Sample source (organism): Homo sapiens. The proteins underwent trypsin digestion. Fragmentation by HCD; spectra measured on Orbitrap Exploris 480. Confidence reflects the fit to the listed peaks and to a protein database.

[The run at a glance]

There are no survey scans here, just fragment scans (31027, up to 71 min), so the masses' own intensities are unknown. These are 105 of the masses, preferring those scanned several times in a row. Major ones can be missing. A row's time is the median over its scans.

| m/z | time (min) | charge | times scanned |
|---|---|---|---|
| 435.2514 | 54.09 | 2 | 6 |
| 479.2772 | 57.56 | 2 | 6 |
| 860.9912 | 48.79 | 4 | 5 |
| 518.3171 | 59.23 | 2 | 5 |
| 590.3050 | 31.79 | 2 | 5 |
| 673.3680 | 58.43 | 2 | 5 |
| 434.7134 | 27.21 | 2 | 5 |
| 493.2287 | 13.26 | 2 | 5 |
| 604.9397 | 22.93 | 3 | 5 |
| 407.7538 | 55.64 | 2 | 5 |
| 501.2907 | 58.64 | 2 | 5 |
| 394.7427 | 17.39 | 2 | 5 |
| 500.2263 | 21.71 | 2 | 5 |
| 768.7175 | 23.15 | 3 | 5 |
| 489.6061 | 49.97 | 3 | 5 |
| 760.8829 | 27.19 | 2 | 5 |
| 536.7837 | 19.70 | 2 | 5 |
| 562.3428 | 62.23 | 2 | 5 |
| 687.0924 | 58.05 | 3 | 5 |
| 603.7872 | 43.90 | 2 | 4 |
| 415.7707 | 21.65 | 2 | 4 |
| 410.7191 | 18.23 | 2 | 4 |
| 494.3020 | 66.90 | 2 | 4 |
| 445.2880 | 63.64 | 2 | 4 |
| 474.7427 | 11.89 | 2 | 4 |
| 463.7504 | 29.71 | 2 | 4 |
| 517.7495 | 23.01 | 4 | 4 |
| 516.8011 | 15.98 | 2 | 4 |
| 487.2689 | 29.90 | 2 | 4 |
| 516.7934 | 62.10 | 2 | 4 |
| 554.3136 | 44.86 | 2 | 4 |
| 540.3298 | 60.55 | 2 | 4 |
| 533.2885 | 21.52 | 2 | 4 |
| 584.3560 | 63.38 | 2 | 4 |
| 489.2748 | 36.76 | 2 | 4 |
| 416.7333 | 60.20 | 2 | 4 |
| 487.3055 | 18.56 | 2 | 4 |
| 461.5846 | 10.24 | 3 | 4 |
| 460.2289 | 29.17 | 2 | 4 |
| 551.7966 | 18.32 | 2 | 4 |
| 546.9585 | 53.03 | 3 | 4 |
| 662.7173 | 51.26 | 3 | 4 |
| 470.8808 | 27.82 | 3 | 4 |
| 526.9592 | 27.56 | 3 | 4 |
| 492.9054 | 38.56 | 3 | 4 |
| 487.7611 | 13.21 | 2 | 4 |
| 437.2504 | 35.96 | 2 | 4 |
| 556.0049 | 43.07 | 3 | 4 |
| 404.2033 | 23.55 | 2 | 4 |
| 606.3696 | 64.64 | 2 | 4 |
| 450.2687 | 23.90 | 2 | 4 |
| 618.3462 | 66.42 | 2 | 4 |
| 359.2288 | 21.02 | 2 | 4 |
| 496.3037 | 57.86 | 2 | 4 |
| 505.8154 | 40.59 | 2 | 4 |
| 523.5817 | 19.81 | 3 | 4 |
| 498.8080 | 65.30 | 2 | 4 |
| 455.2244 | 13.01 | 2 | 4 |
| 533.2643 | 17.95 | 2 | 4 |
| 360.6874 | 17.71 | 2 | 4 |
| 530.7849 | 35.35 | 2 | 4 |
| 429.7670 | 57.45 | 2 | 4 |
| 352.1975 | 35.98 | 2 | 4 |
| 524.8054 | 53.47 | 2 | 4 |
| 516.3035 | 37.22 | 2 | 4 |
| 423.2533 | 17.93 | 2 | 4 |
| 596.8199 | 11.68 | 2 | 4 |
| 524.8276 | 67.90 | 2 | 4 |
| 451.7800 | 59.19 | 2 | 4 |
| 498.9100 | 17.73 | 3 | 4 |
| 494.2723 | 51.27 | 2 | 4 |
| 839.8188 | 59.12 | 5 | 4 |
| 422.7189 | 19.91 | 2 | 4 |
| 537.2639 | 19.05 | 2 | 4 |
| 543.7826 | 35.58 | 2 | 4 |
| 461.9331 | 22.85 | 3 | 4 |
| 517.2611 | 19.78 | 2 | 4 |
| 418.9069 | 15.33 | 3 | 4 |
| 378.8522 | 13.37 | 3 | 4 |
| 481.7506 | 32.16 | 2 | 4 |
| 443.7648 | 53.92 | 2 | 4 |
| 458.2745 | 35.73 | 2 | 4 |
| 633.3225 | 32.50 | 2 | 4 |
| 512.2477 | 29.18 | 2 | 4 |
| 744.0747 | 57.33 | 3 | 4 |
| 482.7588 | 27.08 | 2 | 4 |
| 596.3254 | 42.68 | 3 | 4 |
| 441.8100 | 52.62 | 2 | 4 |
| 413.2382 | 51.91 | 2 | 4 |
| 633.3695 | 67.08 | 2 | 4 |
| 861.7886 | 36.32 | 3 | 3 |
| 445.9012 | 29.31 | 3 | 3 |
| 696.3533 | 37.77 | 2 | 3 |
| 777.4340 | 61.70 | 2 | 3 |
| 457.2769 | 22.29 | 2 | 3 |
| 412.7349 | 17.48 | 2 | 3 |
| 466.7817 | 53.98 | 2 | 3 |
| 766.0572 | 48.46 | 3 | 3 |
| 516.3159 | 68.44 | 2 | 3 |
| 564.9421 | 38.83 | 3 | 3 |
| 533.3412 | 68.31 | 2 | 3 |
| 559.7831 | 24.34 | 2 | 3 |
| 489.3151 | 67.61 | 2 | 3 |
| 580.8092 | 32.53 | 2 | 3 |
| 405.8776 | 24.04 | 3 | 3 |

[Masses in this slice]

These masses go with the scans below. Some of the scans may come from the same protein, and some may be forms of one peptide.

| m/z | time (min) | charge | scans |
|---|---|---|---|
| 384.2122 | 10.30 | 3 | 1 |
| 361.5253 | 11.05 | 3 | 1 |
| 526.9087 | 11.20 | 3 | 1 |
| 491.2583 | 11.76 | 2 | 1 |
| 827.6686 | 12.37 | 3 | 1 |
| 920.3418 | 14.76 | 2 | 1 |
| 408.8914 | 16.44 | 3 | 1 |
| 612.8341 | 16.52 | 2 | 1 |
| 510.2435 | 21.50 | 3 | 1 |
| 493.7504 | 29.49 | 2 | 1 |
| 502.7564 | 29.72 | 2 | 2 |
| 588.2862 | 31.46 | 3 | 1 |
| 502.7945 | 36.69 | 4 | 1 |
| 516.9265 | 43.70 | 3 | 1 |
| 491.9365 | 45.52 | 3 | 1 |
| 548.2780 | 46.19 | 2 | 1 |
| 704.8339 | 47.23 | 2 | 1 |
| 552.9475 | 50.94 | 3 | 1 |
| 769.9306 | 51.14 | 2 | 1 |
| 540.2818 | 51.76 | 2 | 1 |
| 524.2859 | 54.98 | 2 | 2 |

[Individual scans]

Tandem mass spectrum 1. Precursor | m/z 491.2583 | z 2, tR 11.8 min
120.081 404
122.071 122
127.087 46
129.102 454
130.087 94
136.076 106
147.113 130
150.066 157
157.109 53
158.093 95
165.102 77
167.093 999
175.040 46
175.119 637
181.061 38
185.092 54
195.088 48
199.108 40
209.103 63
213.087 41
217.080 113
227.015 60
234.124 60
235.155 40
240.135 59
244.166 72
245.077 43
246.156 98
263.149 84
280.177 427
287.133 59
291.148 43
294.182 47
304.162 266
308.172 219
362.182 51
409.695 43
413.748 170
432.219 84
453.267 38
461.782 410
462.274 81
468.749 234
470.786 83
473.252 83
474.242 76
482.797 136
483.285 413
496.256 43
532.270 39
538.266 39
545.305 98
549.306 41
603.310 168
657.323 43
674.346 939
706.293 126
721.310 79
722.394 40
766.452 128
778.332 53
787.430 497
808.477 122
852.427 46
Peak labels: 157.11 is y(1)-H2O; 158.09 is y(1)-NH3; 167.09 is a(1); 175.12 is y(1); 280.18 is a(2); 287.13 is y(2)-NH3; 304.16 is y(2); 308.17 is b(2); 532.27 is y(4); 549.31 is b(5); 603.31 is y(5); 657.32 is y(6)-NH3; 674.35 is y(6); 787.43 is y(7)
ID: H[+57.0215]LAAVEER
Probability correct: 50%
Not ruled out: [+57.0215]-HLAAVEER (40%)
Same sequence; the site is what is uncertain.

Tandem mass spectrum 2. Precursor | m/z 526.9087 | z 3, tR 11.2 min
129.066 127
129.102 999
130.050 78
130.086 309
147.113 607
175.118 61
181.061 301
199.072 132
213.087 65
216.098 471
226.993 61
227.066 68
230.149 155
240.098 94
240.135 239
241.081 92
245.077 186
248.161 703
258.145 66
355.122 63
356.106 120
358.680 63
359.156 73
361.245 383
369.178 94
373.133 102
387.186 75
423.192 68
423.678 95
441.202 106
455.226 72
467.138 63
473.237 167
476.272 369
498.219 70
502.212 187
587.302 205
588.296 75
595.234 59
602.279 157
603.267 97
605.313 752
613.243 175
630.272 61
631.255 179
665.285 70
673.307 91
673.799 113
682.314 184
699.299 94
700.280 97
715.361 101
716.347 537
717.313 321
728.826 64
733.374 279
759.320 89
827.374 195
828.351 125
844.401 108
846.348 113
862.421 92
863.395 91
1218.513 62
Peak labels: 129.10 is y(1)-H2O; 130.09 is y(1)-NH3; 147.11 is y(1); 199.07 is b(2)-NH3; 216.10 is b(2); 227.07 is int. ED-H2O; 230.15 is y(2)-H2O; 240.14 is int. KE-H2O; 245.08 is int. ED; 248.16 is y(2); 258.15 is int. KE; 355.12 is int. DEQ-H2O; 358.68 is y(6)-NH3++; 359.16 is b(6)++; 361.25 is y(3); 369.18 is int. KEE-H2O; 373.13 is int. DEQ; 387.19 is int. KEE; 423.68 is b(7)++; 455.23 is b(4)-H2O; 473.24 is b(4); 476.27 is y(4); 502.21 is int. KEED; 587.30 is y(5)-H2O; 602.28 is b(5); 605.31 is y(5); 673.31 is y(11)-H2O++; 673.80 is y(11)-NH3++; 682.31 is y(11)++; 699.30 is b(6)-H2O; 700.28 is b(6)-NH3; 715.36 is y(6)-H2O; 716.35 is y(6)-NH3; 717.31 is b(6); 733.37 is y(6); 844.40 is y(7)-H2O; 846.35 is b(7); 862.42 is y(7)
ID: SQKEEDEQEDLTK
Probability correct: 99%

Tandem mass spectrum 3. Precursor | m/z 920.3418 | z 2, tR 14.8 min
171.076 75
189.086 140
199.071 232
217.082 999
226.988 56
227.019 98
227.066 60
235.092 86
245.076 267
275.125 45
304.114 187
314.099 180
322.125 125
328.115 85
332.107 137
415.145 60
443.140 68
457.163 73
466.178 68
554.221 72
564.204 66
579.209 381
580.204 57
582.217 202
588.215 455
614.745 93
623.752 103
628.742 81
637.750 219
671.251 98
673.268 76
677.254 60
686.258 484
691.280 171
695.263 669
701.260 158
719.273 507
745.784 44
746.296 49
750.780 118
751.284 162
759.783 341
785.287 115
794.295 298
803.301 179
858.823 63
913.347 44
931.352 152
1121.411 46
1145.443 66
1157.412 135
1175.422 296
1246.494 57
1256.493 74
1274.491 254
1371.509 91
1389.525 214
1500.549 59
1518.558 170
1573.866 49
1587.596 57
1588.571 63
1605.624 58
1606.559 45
Peak labels: 217.08 is a(2); 227.07 is b(2)-H2O; 235.09 is y(2); 245.08 is b(2); 275.13 is int. HH; 304.11 is y(3)-H2O; 314.10 is int. DES-H2O; 322.13 is y(3); 332.11 is int. DES; 466.18 is b(8)++; 554.22 is a(5); 564.20 is b(5)-H2O; 579.21 is b(10)-H2O++; 582.22 is b(5); 588.22 is b(10)++; 628.74 is b(11)-H2O++; 637.75 is b(11)++; 671.25 is int. PDEDVD; 686.26 is b(12)-H2O++; 691.28 is a(6); 695.26 is b(12)++; 701.26 is b(6)-H2O; 719.27 is b(6); 750.78 is b(13)-H2O++; 751.28 is b(13)-H2O++ M+1; 759.78 is b(13)++; 794.30 is b(14)-H2O++; 803.30 is b(14)++; 858.82 is b(15)-H2O++; 913.35 is b(8)-H2O; 931.35 is b(8); 1121.41 is y(10); 1157.41 is b(10)-H2O; 1175.42 is b(10); 1246.49 is a(11); 1274.49 is b(11); 1371.51 is b(12)-H2O; 1389.53 is b(12); 1500.55 is b(13)-H2O; 1518.56 is b(13)
ID: EDAEHHPDEDVDESES
Probability correct: 99%

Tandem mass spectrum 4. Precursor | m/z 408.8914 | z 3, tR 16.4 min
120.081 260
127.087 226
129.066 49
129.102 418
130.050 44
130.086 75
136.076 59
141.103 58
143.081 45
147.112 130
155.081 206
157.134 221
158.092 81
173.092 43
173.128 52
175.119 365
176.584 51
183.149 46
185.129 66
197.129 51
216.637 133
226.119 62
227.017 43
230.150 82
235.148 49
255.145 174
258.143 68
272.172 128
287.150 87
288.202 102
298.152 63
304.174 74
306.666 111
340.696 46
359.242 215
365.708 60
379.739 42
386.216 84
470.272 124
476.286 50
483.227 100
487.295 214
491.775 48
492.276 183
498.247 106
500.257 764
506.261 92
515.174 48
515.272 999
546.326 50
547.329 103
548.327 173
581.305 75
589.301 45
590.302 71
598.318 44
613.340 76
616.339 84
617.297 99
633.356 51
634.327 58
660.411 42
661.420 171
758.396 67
Peak labels: 120.08 is F immonium; 158.09 is y(1)-NH3; 175.12 is y(1); 255.15 is y(2)-NH3; 258.14 is b(4)++; 272.17 is y(2); 287.15 is b(2)-NH3; 298.15 is b(5)-NH3++; 304.17 is b(2); 306.67 is b(5)++; 386.22 is y(3); 483.23 is y(4)-NH3; 498.25 is b(4)-NH3; 500.26 is y(4); 515.27 is b(4); 613.34 is y(5)
ID: FRPNPLNNPR
Probability correct: 99%

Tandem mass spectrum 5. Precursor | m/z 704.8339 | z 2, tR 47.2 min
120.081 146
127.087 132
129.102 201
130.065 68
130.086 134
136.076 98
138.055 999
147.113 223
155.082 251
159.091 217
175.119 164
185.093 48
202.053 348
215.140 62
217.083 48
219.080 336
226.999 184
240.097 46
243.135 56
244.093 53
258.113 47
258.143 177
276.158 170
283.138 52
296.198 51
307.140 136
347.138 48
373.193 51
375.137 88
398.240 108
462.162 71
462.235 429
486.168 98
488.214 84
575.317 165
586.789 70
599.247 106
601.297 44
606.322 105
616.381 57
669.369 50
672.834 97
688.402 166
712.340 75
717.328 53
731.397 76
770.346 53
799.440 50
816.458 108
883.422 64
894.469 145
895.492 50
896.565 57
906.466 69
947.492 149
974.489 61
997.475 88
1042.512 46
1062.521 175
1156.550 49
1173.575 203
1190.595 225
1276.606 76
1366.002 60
Peak labels: 129.10 is y(1)-H2O; 130.09 is y(1)-NH3; 147.11 is y(1); 155.08 is b(2)-CH4SO; 159.09 is W immonium; 219.08 is b(2); 258.14 is y(2)-H2O; 276.16 is y(2); 283.14 is b(3)-CH4SO; 347.14 is b(3); 462.16 is b(4); 462.24 is y(3); 488.21 is int. DMQL; 575.32 is y(4); 586.79 is y(9)-H2O++; 672.83 is p-CH4SO++; 688.40 is y(5); 770.35 is b(7)-CH4SO; 799.44 is y(6)-NH3; 816.46 is y(6); 947.49 is y(7); 1062.52 is y(8); 1173.58 is y(9)-NH3; 1190.60 is y(9)
ID: AM[+15.9949]QDMQLLWEK
Probability correct: 99%

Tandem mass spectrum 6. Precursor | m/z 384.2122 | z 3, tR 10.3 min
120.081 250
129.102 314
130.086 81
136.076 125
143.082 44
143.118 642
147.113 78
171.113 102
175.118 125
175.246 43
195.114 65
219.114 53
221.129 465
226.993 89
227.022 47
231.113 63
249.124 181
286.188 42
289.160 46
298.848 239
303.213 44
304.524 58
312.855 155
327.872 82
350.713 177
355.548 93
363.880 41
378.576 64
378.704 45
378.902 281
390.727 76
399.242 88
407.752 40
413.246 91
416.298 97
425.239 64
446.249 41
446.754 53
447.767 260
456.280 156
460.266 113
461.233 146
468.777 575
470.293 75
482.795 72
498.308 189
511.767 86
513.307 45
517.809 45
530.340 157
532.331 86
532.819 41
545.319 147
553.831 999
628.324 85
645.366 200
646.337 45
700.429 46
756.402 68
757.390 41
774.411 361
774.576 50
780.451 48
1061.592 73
Peak labels: 120.08 is F immonium; 129.10 is y(1)-H2O; 130.09 is y(1)-NH3; 147.11 is y(1); 286.19 is y(2)-NH3; 303.21 is y(2); 378.70 is y(6)-H2O++; 416.30 is y(3); 511.77 is y(8)++; 530.34 is y(4); 645.37 is y(5); 756.40 is y(6)-H2O; 774.41 is y(6)
ID: KTFEDNIRK
Probability correct: 99%

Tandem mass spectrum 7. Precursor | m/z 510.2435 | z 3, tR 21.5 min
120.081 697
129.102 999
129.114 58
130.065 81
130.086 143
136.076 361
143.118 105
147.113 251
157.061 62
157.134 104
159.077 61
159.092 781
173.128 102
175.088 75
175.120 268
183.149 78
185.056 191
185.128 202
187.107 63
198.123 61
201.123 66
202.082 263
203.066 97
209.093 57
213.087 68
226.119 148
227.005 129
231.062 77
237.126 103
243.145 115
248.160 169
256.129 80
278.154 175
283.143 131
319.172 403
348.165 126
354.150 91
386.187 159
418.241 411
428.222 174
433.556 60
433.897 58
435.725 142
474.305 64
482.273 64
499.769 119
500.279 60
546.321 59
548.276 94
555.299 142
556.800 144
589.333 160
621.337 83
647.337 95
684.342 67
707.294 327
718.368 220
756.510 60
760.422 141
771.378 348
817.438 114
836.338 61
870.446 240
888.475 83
Peak labels: 129.11 is R immonium; 159.09 is W immonium; 175.12 is y(1); 203.07 is a(2); 231.06 is b(2); 278.15 is y(5)++; 319.17 is y(3); 386.19 is y(7)++; 418.24 is y(4); 433.56 is y(11)+++; 435.73 is y(8)++; 499.77 is y(9)++; 548.28 is y(10)-NH3++; 555.30 is y(5); 556.80 is y(10)++; 684.34 is y(6); 771.38 is y(7); 870.45 is y(8)
ID: DDWNKVSEHVGSR
Probability correct: 99%
Likely interfering peptide: SNVEDSIVR/2 at m/z 509.76, with 202.08 is b(2); 474.31 is y(4); 589.33 is y(5); 718.37 is y(6); 817.44 is y(7)

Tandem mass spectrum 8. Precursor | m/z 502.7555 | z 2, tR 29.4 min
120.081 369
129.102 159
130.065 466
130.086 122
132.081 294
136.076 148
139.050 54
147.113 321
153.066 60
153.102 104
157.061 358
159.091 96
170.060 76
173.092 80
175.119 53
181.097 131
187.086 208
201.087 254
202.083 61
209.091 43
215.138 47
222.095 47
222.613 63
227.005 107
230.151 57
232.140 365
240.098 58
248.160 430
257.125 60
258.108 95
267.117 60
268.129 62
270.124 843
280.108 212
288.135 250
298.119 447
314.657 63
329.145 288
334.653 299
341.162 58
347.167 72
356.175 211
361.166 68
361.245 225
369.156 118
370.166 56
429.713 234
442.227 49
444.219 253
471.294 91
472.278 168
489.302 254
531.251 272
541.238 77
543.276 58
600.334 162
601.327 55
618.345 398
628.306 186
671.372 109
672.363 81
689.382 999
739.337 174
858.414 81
Peak labels: 129.10 is y(1)-H2O; 130.09 is y(1)-NH3; 147.11 is y(1); 159.09 is W immonium; 230.15 is y(2)-H2O; 248.16 is y(2); 288.14 is a(2); 298.12 is b(2)-H2O; 329.15 is int. AEQ; 361.25 is y(3); 369.16 is b(3)-H2O; 442.23 is int. AEQL; 471.29 is y(4)-H2O; 472.28 is y(4)-NH3; 489.30 is y(4); 600.33 is y(5)-H2O; 618.35 is y(5); 671.37 is y(6)-H2O; 672.36 is y(6)-NH3; 689.38 is y(6); 739.34 is b(6)-H2O
ID: EWAEQLTK
Probability correct: 99%

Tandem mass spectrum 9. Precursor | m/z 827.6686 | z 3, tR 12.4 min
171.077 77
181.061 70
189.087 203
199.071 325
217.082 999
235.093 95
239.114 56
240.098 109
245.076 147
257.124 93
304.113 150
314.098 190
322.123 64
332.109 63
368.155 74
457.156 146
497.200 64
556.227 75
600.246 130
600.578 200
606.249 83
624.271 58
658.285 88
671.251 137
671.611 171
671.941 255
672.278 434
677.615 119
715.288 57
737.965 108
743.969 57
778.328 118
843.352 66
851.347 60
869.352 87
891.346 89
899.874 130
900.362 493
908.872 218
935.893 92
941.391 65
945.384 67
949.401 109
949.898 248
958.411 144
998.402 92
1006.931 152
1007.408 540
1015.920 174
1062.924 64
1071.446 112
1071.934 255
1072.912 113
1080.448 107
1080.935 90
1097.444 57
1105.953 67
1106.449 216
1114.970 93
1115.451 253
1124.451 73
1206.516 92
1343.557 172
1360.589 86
Compared with scan 3, the neutral mass is about 641.31 Da heavier. The peaks in common include scan 3's y(2) and y(3). Shifted by that mass, divided by the ion's charge: that scan's b(6) to 1360.59 (b(11) here), b(10)++ to 908.87 (b(15)++ here), b(11)++ to 958.41 (b(16)++ here), b(12)++ to 1015.92 (b(17)++ here), b(13)++ to 1080.45 (b(18)++ here).
Peak labels: 217.08 is y(2)-H2O; 235.09 is y(2); 239.11 is b(2)-H2O; 240.10 is b(2)-NH3; 245.08 is int. ED; 257.12 is b(2); 304.11 is y(3)-H2O; 314.10 is int. DES-H2O; 322.12 is y(3); 332.11 is int. DES; 368.16 is b(3)-NH3; 457.16 is int. PDED; 497.20 is b(4)-NH3; 556.23 is int. PDEDV; 671.25 is int. PDEDVD; 672.28 is b(11)-NH3++; 778.33 is b(13)-NH3++; 899.87 is b(15)-H2O++; 900.36 is b(15)-NH3++; 908.87 is b(15)++; 949.40 is b(16)-H2O++; 949.90 is b(16)-NH3++; 958.41 is b(16)++; 1007.41 is b(17)-NH3++; 1015.92 is b(17)++; 1071.45 is b(18)-H2O++; 1071.93 is b(18)-NH3++; 1080.45 is b(18)++; 1115.45 is b(19)-NH3++; 1343.56 is b(11)-NH3; 1360.59 is b(11)
ID: QQQEKEDAEHHPDEDVDESES
Probability correct: 90%

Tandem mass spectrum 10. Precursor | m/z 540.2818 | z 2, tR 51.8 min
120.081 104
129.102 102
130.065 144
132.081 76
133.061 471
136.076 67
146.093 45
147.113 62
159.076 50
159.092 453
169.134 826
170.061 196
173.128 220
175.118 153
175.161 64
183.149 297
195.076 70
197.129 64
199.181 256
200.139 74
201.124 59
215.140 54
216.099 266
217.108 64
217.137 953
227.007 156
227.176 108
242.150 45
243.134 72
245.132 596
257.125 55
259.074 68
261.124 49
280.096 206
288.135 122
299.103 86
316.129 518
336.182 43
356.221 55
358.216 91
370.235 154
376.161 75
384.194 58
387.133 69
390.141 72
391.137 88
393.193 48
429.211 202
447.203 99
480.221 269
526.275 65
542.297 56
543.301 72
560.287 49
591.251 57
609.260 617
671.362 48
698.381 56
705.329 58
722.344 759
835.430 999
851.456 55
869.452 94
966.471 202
Peak labels: 159.09 is W immonium; 175.12 is y(1); 199.18 is int. LL-CO; 215.14 is int. LE-CO; 217.14 is a(2); 227.18 is int. LL; 243.13 is int. LE; 245.13 is b(2); 356.22 is int. LLE; 358.22 is b(3); 376.16 is y(2)-NH3; 393.19 is y(2); 480.22 is y(3); 591.25 is y(4)-H2O; 609.26 is y(4); 705.33 is y(5)-NH3; 722.34 is y(5); 835.43 is y(6); 966.47 is y(7)
ID: LMLLESW[+31.9898]R
Probability correct: 90%

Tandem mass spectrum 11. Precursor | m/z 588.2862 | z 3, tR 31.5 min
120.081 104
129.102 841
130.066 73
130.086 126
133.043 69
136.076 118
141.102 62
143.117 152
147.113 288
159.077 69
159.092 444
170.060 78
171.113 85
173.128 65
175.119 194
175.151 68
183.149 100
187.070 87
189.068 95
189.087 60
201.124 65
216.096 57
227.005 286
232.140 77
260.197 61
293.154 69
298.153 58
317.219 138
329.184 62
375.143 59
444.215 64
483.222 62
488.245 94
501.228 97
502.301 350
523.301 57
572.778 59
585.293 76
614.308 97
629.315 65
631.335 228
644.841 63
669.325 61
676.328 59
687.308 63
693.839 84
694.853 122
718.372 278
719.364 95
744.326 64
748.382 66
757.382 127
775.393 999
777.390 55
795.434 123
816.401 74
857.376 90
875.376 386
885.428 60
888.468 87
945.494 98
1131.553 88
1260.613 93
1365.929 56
Peak labels: 129.10 is y(1)-H2O; 130.09 is y(1)-NH3; 143.12 is int. GL-CO; 147.11 is y(1); 159.08 is int. EG-CO; 159.09 is W immonium; 171.11 is int. GL; 187.07 is int. EG; 189.07 is b(2); 260.20 is y(2); 317.22 is y(3); 375.14 is b(3); 502.30 is y(5); 614.31 is y(6)-NH3; 631.34 is y(6); 694.85 is y(14)++; 718.37 is y(7); 757.38 is y(8)-H2O; 775.39 is y(8); 816.40 is y(16)++; 857.38 is b(8)-H2O; 875.38 is b(8); 888.47 is y(9); 945.49 is y(10); 1131.55 is y(12); 1260.61 is y(13)
ID: MGWKEGEGLGSEGQGIK
Probability correct: 99%

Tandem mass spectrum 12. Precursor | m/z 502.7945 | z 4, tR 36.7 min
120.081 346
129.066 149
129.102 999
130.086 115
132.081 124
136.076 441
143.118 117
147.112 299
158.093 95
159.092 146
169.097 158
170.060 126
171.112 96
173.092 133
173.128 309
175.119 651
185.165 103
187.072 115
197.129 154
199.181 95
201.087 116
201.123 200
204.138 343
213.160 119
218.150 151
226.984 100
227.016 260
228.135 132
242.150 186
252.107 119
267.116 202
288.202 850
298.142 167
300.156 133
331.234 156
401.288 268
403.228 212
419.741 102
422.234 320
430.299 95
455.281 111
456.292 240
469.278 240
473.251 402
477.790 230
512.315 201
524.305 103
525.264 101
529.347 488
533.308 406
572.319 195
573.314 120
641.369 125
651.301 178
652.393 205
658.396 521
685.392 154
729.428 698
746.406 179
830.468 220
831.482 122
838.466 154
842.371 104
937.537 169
Peak labels: 158.09 is y(1)-NH3; 175.12 is y(1); 288.20 is y(2); 298.14 is int. PAE; 300.16 is int. AEV; 401.29 is y(3); 419.74 is b(8)++; 469.28 is b(9)++; 512.32 is y(4)-NH3; 524.31 is b(10)-H2O++; 529.35 is y(4); 533.31 is b(10)++; 641.37 is y(5)-NH3; 658.40 is y(5); 729.43 is y(6); 830.47 is y(7); 838.47 is b(8); 937.54 is b(9)
ID: VKNKAPAEVQITAEQLLR
Probability correct: 98%

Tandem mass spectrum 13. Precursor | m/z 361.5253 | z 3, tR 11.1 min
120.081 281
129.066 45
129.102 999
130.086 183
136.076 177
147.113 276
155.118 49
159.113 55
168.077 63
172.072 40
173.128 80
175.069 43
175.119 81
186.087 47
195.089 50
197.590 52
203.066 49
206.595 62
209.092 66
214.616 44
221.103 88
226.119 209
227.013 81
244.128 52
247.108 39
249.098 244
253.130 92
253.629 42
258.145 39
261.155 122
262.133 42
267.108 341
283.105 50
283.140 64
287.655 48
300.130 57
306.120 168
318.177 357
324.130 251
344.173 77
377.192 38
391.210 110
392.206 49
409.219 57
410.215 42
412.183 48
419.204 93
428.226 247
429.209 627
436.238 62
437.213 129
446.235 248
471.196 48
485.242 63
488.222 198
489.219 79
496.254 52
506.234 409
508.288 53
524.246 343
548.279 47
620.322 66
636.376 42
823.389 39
Peak labels: 129.10 is y(1)-H2O; 130.09 is y(1)-NH3; 147.11 is y(1); 172.07 is int. GN; 186.09 is int. QG; 195.09 is int. HG; 244.13 is y(2)-NH3; 249.10 is b(2)-H2O; 258.15 is int. GLS; 261.16 is y(2); 267.11 is b(2); 300.13 is int. QGN; 306.12 is b(3)-H2O; 318.18 is y(3); 324.13 is b(3); 409.22 is a(4); 419.20 is b(4)-H2O; 428.23 is y(4)-H2O; 429.21 is y(4)-NH3; 437.21 is b(4); 446.24 is y(4); 496.25 is a(5); 506.23 is b(5)-H2O; 524.25 is b(5)
ID: EHGLSIQGNK
Probability correct: 99%

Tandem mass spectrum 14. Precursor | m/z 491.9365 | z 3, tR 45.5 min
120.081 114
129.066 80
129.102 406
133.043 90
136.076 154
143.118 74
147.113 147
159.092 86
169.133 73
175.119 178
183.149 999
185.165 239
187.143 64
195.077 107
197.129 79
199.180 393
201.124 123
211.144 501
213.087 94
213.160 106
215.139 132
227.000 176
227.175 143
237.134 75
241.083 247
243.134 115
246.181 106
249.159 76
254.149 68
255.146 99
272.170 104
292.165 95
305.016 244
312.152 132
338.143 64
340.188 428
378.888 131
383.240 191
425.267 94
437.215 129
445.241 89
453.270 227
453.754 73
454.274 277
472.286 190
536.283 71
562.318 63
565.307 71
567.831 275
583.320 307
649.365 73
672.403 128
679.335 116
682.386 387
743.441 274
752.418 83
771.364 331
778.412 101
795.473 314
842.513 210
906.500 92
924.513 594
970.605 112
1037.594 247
Peak labels: 129.10 is y(1)-H2O; 147.11 is y(1); 213.09 is a(2); 241.08 is b(2); 246.18 is y(2); 292.17 is y(5)++; 312.15 is a(3); 338.14 is int. EAH; 340.19 is int. PLE; 378.89 is y(10)+++; 383.24 is y(3); 437.22 is int. VEAH; 453.27 is int. PLEL; 453.75 is y(8)-H2O++; 454.27 is y(4); 565.31 is y(5)-H2O; 567.83 is y(10)++; 583.32 is y(5); 679.34 is b(6); 682.39 is y(6); 795.47 is y(7); 906.50 is y(8)-H2O; 924.51 is y(8); 1037.59 is y(9)
ID: EE[-18.0106]VPLELVEAHVK
Probability correct: 45%
Not ruled out: E[-18.0106]EVPLELVEAHVK (45%)
Same sequence; the site is what is uncertain.

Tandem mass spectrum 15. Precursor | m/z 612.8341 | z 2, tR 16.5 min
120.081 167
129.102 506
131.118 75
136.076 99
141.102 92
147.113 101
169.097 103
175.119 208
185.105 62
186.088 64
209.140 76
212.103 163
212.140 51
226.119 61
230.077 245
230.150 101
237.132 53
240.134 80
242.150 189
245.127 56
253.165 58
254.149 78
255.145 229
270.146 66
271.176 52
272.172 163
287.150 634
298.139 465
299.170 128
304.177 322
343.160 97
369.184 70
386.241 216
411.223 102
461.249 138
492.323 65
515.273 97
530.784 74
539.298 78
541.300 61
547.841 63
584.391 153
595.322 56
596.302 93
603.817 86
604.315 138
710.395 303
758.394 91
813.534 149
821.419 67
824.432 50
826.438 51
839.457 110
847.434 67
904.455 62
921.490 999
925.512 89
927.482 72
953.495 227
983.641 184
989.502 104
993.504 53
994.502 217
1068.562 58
The same neutral mass as scan 4, in a different charge state and at about the same time. Recurring here: scan 4's b(2), b(4), y(1) and y(2).
Peak labels: 120.08 is F immonium; 175.12 is y(1); 212.10 is int. PN; 255.15 is y(2)-NH3; 272.17 is y(2); 287.15 is b(2)-NH3; 304.18 is b(2); 411.22 is b(7)-H2O++; 461.25 is y(8)++; 515.27 is b(4); 530.78 is y(9)-NH3++; 539.30 is y(9)++; 604.32 is p-NH3++; 710.40 is y(6); 824.43 is y(7); 839.46 is b(7); 904.46 is y(8)-NH3; 921.49 is y(8); 953.50 is b(8)
ID: FRPNPLNNPR
Probability correct: 99%

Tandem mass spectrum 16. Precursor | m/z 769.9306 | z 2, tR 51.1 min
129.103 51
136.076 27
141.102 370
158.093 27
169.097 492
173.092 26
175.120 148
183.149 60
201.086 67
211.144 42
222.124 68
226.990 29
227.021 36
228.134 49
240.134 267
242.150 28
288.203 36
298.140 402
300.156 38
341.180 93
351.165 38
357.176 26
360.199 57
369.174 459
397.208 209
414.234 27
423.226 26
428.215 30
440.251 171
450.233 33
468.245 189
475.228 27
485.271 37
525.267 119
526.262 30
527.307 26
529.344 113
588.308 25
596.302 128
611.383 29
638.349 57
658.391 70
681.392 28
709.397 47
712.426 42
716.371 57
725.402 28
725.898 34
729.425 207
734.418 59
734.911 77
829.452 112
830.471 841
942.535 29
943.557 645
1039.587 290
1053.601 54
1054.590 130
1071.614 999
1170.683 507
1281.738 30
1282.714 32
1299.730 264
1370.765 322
Against scan 12, this peptide measures about 469.30 Da lighter. Shared peaks include that scan's y(1), y(2), y(4), y(5), y(6) and y(7). Moved by the same mass: scan 12's b(8) to 369.17 (b(4) here), b(9) to 468.25 (b(5) here).
Peak labels: 141.10 is a(2); 158.09 is y(1)-NH3; 169.10 is b(2); 173.09 is int. TA; 175.12 is y(1); 201.09 is int. AE; 222.12 is b(3)-H2O; 228.13 is int. VQ; 240.13 is b(3); 242.15 is int. QI; 288.20 is y(2); 298.14 is int. PAE; 300.16 is int. AEV; 341.18 is a(4); 351.17 is b(4)-H2O; 357.18 is int. EVQ; 369.17 is b(4); 397.21 is int. PAEV; 414.23 is int. QITA; 428.22 is int. AEVQ; 440.25 is a(5); 450.23 is b(5)-H2O; 468.25 is b(5); 525.27 is int. PAEVQ; 527.31 is y(9)-H2O++; 529.34 is y(4); 596.30 is b(6); 638.35 is int. PAEVQI; 658.39 is y(5); 725.40 is y(13)-H2O++; 725.90 is y(13)-NH3++; 729.43 is y(6); 734.42 is y(13)++; 830.47 is y(7); 943.56 is y(8); 1053.60 is y(9)-H2O; 1054.59 is y(9)-NH3; 1071.61 is y(9); 1170.68 is y(10); 1299.73 is y(11); 1370.77 is y(12)
ID: APAEVQITAEQLLR
Probability correct: 99%

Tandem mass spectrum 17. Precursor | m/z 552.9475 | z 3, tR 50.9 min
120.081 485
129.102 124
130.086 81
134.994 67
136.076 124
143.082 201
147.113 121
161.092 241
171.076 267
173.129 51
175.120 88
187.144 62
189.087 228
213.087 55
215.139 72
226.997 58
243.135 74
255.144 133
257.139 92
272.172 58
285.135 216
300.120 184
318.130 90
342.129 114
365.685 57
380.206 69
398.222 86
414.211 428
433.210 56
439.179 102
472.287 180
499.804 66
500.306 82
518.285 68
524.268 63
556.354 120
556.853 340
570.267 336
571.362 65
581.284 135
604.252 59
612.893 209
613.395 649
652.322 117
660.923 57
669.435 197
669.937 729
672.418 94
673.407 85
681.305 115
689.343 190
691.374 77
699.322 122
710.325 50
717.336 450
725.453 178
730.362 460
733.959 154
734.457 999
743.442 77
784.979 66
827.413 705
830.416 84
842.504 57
Peak labels: 120.08 is F immonium; 129.10 is y(1)-H2O; 130.09 is y(1)-NH3; 147.11 is y(1); 257.14 is a(2); 285.14 is b(2); 342.13 is int. PDE; 365.69 is y(6)++; 380.21 is b(3)-H2O; 398.22 is b(3); 414.21 is y(7)++; 433.21 is int. FIGD; 518.29 is y(4); 570.27 is b(5); 681.31 is int. PPDELE; 689.34 is a(6); 699.32 is b(6)-H2O; 717.34 is b(6); 730.36 is y(6); 827.41 is y(7); 830.42 is b(7)
ID: HFIGDFLPPDELEK
Probability correct: 99%

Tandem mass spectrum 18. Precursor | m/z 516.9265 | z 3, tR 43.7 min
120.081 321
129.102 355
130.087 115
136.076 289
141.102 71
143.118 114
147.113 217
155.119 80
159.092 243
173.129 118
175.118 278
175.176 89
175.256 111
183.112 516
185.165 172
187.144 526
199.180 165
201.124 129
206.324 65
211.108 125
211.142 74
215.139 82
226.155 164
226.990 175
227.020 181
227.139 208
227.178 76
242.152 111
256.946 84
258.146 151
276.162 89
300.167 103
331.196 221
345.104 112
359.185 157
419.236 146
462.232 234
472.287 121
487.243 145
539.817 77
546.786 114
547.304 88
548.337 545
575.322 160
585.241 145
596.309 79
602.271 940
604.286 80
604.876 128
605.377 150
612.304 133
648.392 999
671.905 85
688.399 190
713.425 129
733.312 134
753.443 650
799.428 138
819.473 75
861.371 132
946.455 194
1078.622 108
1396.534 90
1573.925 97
Compared with scan 5, the neutral mass is about 140.10 Da heavier. The peaks in common include scan 5's y(1), y(3), y(4) and y(5). Moved by the same mass: scan 5's b(2) to 359.19 (b(3) here), b(3) to 487.24 (b(4) here), b(4) to 602.27 (b(5) here).
Peak labels: 129.10 is y(1)-H2O; 130.09 is y(1)-NH3; 147.11 is y(1); 159.09 is W immonium; 258.15 is y(2)-H2O; 359.19 is b(3); 462.23 is y(3); 487.24 is b(4); 575.32 is y(4); 585.24 is b(5)-NH3; 602.27 is b(5); 688.40 is y(5); 733.31 is b(6); 799.43 is y(6)-NH3; 861.37 is b(7)
ID: RAMQDMQLLWEK
Probability correct: 99%

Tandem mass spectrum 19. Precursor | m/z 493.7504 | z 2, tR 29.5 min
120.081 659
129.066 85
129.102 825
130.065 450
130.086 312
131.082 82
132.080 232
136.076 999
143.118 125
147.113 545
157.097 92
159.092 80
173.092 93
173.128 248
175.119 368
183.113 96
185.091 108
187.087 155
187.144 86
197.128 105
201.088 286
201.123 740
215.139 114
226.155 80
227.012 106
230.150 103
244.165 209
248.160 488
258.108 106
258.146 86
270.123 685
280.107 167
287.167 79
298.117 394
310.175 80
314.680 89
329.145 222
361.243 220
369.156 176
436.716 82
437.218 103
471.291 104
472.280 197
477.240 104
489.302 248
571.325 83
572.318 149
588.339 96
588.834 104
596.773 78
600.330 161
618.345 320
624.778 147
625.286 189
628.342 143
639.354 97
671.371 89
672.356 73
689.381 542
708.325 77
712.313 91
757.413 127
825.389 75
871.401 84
Compared with scan 8, the neutral mass is about 18.01 Da lighter. Shared peaks include scan 8's y(1), y(2), y(3), y(4), y(5) and y(6).
Peak labels: 129.10 is y(1)-H2O; 130.09 is y(1)-NH3; 147.11 is y(1); 159.09 is W immonium; 230.15 is y(2)-H2O; 248.16 is y(2); 270.12 is a(2); 280.11 is b(2)-H2O; 298.12 is b(2); 329.15 is int. AEQ; 361.24 is y(3); 369.16 is b(3); 471.29 is y(4)-H2O; 472.28 is y(4)-NH3; 489.30 is y(4); 600.33 is y(5)-H2O; 618.35 is y(5); 671.37 is y(6)-H2O; 672.36 is y(6)-NH3; 689.38 is y(6)
ID: [-18.0106]-EWAEQLTK
Probability correct: 75%

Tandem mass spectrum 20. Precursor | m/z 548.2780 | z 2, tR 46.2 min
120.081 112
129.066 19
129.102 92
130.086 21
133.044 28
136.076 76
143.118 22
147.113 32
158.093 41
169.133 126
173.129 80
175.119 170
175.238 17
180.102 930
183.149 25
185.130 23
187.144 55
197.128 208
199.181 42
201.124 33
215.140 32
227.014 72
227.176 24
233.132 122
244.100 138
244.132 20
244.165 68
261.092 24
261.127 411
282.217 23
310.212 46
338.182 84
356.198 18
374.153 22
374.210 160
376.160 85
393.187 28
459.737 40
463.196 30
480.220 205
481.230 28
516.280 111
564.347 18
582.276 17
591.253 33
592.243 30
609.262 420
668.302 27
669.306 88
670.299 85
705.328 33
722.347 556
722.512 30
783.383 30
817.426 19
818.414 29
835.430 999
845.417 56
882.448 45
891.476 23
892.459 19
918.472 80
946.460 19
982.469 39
Relative to scan 10, the neutral mass is about 15.99 Da heavier. Recurring here: that scan's y(1), y(2), y(3), y(4), y(5) and y(6). Shifted by that mass: that scan's b(2) to 261.13, b(3) to 374.21, y(7) to 982.47.
Peak labels: 158.09 is y(1)-NH3; 175.12 is y(1); 197.13 is b(2)-CH4SO; 199.18 is int. LL-CO; 227.18 is int. LL; 233.13 is a(2); 261.13 is b(2); 310.21 is b(3)-CH4SO; 356.20 is b(3)-H2O; 374.21 is b(3); 376.16 is y(2)-NH3; 393.19 is y(2); 463.20 is y(3)-NH3; 480.22 is y(3); 516.28 is p-CH4SO++; 591.25 is y(4)-H2O; 609.26 is y(4); 722.35 is y(5); 817.43 is y(6)-H2O; 835.43 is y(6); 918.47 is y(7)-CH4SO; 982.47 is y(7)
ID: LM[+15.9949]LLESW[+31.9898]R
Probability correct: 90%

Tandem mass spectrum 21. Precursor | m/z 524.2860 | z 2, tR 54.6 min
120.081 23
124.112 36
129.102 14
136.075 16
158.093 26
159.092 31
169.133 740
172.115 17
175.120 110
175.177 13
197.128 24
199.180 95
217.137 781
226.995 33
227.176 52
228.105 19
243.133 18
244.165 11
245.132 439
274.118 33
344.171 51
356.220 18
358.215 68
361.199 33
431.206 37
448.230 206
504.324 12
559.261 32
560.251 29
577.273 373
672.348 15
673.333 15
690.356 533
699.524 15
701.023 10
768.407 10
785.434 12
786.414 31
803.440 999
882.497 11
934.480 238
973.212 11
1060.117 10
Compared with scan 10, this peptide measures about 31.99 Da lighter. The peaks in common include that scan's b(2), b(3) and y(1). Shifted by that mass: scan 10's y(2) to 361.20, y(3) to 448.23, y(4) to 577.27, y(5) to 690.36, y(6) to 803.44.
Peak labels: 158.09 is y(1)-NH3; 159.09 is W immonium; 175.12 is y(1); 199.18 is int. LL-CO; 217.14 is a(2); 227.18 is int. LL; 243.13 is int. LE; 245.13 is b(2); 274.12 is int. SW; 344.17 is y(2)-NH3; 356.22 is int. LLE; 358.22 is b(3); 361.20 is y(2); 431.21 is y(3)-NH3; 448.23 is y(3); 559.26 is y(4)-H2O; 560.25 is y(4)-NH3; 577.27 is y(4); 672.35 is y(5)-H2O; 673.33 is y(5)-NH3; 690.36 is y(5); 785.43 is y(6)-H2O; 786.41 is y(6)-NH3; 803.44 is y(6); 934.48 is y(7)
ID: LMLLESWR
Probability correct: 99%

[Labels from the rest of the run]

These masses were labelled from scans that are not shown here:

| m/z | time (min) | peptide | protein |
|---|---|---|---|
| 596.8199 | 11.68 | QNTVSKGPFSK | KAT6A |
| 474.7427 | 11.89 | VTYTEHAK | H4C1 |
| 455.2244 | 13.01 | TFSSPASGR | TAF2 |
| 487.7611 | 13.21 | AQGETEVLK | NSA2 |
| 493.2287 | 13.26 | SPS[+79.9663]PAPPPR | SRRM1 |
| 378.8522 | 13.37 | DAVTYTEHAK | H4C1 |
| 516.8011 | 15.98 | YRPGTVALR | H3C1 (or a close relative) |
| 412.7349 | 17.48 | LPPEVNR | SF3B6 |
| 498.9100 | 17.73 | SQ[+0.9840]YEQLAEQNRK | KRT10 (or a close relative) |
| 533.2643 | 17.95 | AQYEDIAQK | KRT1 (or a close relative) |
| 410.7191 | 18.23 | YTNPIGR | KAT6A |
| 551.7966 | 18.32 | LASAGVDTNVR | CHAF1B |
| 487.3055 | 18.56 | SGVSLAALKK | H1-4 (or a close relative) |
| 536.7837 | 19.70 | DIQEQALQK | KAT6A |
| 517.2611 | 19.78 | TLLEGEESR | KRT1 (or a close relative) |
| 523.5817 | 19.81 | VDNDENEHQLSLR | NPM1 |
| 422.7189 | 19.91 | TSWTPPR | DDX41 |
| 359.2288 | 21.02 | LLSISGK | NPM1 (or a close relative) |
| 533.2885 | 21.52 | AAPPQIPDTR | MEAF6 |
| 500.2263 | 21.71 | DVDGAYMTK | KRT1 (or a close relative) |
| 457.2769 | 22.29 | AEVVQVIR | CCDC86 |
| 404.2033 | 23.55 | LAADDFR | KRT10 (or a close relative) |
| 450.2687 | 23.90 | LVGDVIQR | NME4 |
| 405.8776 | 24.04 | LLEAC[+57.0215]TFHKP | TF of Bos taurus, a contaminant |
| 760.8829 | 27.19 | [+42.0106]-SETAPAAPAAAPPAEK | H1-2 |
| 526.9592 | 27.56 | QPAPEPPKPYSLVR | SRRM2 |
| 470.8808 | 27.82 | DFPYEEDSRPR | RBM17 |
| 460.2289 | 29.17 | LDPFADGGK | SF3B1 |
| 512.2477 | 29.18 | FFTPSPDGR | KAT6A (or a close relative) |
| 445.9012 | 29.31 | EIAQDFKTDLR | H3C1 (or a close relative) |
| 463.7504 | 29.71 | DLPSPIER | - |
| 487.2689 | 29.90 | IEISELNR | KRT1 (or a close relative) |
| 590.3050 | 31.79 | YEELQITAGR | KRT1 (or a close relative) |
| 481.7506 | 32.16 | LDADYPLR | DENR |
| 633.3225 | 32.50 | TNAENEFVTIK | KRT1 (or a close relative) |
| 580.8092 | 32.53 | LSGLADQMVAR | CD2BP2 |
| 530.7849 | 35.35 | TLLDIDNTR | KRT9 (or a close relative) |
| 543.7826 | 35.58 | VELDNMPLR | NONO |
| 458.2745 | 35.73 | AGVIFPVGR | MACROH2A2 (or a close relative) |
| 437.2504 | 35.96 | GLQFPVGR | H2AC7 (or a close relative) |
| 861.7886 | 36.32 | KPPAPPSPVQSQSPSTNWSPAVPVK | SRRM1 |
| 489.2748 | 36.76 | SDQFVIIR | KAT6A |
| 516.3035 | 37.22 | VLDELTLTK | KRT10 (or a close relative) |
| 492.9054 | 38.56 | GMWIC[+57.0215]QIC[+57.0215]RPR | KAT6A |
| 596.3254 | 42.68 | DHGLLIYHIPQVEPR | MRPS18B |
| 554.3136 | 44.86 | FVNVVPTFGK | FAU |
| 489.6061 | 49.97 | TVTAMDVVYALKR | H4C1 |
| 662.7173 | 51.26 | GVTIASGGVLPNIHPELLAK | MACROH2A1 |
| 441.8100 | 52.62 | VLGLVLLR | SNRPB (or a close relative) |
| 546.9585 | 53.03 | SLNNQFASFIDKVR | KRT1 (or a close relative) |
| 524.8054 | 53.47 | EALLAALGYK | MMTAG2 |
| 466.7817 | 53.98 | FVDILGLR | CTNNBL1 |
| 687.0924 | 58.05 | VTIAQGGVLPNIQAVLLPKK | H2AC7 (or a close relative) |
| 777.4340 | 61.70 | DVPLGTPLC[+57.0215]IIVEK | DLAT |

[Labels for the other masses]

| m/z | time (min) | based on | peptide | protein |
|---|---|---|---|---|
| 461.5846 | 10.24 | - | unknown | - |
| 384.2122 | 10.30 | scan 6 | KTFEDNIRK | CRNKL1 |
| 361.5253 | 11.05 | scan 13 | EHGLSIQGNK | RAD18 |
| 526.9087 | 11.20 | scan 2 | SQKEEDEQEDLTK | SMARCC1 |
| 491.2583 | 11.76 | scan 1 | H[+57.0215]LAAVEER (site uncertain) | SMARCC1 (or a close relative) |
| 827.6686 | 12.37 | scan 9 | QQQEKEDAEHHPDEDVDESES | CRNKL1 |
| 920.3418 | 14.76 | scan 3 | EDAEHHPDEDVDESES | CRNKL1 |
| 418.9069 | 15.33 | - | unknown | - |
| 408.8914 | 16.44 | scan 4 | FRPNPLNNPR | SUGP1 |
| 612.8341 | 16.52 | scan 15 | FRPNPLNNPR | SUGP1 |
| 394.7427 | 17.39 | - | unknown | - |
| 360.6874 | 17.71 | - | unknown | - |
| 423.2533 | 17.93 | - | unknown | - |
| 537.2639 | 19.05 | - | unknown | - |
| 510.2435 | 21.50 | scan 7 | DDWNKVSEHVGSR | SMARCC1 (or a close relative) |
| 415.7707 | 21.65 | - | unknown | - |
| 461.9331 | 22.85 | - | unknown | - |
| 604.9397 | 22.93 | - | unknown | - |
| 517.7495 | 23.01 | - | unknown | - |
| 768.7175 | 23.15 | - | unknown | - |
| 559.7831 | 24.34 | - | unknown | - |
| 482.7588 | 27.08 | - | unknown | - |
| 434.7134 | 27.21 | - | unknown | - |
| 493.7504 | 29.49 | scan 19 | [-18.0106]-EWAEQLTK (uncertain) | SUGP1, if the peptide is right |
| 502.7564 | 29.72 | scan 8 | EWAEQLTK | SUGP1 |
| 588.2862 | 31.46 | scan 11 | MGWKEGEGLGSEGQGIK | SUGP1 |
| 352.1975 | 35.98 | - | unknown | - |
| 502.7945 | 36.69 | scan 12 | VKNKAPAEVQITAEQLLR | CRNKL1 |
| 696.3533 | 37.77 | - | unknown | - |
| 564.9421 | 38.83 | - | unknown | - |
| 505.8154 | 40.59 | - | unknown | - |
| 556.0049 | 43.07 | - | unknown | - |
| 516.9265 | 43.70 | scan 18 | RAMQDMQLLWEK | SUGP1 |
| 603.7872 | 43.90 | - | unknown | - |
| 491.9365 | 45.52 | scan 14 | EE[-18.0106]VPLELVEAHVK (site uncertain) | SMARCC1 |
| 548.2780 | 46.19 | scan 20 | LM[+15.9949]LLESW[+31.9898]R | CRNKL1 |
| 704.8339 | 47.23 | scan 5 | AM[+15.9949]QDMQLLWEK | SUGP1 |
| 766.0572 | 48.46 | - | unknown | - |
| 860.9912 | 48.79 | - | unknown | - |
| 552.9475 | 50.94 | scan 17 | HFIGDFLPPDELEK | SUGP1 |
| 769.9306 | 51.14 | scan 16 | APAEVQITAEQLLR | CRNKL1 |
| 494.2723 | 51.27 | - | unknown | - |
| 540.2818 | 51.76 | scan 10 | LMLLESW[+31.9898]R | CRNKL1 |
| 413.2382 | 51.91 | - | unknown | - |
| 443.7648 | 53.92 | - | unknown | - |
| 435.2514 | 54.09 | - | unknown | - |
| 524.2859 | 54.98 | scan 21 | LMLLESWR | CRNKL1 |
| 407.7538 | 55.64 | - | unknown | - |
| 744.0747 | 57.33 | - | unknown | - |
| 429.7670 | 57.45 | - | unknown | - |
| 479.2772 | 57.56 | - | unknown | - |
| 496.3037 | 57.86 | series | probably an ethoxylated polymer, one of a series with steps of C2H4O | - |
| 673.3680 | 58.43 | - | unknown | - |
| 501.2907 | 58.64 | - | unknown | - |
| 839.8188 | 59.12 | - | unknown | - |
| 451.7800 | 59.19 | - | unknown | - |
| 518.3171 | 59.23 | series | probably an ethoxylated polymer, one of a series with steps of C2H4O | - |
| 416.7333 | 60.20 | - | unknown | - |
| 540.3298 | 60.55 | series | probably an ethoxylated polymer, one of a series with steps of C2H4O | - |
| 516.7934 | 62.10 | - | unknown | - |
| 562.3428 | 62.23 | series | probably an ethoxylated polymer, one of a series with steps of C2H4O | - |
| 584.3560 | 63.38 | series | probably an ethoxylated polymer, one of a series with steps of C2H4O | - |
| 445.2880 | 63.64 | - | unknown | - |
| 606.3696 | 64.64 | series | probably an ethoxylated polymer, one of a series with steps of C2H4O | - |
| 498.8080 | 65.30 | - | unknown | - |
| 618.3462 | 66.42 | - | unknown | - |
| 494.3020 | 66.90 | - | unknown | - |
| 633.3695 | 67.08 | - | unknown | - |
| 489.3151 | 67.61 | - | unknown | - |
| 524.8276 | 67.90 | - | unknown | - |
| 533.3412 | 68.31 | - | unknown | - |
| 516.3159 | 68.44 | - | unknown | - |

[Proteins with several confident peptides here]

- Scans 1, 2, 7 and 14: 4 peptides of SWI/SNF complex subunit SMARCC1 (SMARCC1, Q92922). These scans cover residues 357-369, 640-652, 727-739 and 883-890 of its 1105 residues. 2 of the peptides could also come from a close relative.
- Scans 3, 6, 9, 10, 12, 16, 20 and 21: 6 peptides of Crooked neck-like protein 1 (CRNKL1, Q9BZJ0). These scans cover residues 179-196, 229-237, 752-759 and 828-848 of its 848 residues.
- Scans 4, 5, 8, 11, 15, 17 and 18: 6 peptides of SURP and G-patch domain-containing protein 1 (SUGP1, Q8IWZ8). These scans cover residues 463-474, 510-517, 523-536, 573-589 and 632-641 of its 645 residues. Scan 19 may belong here too.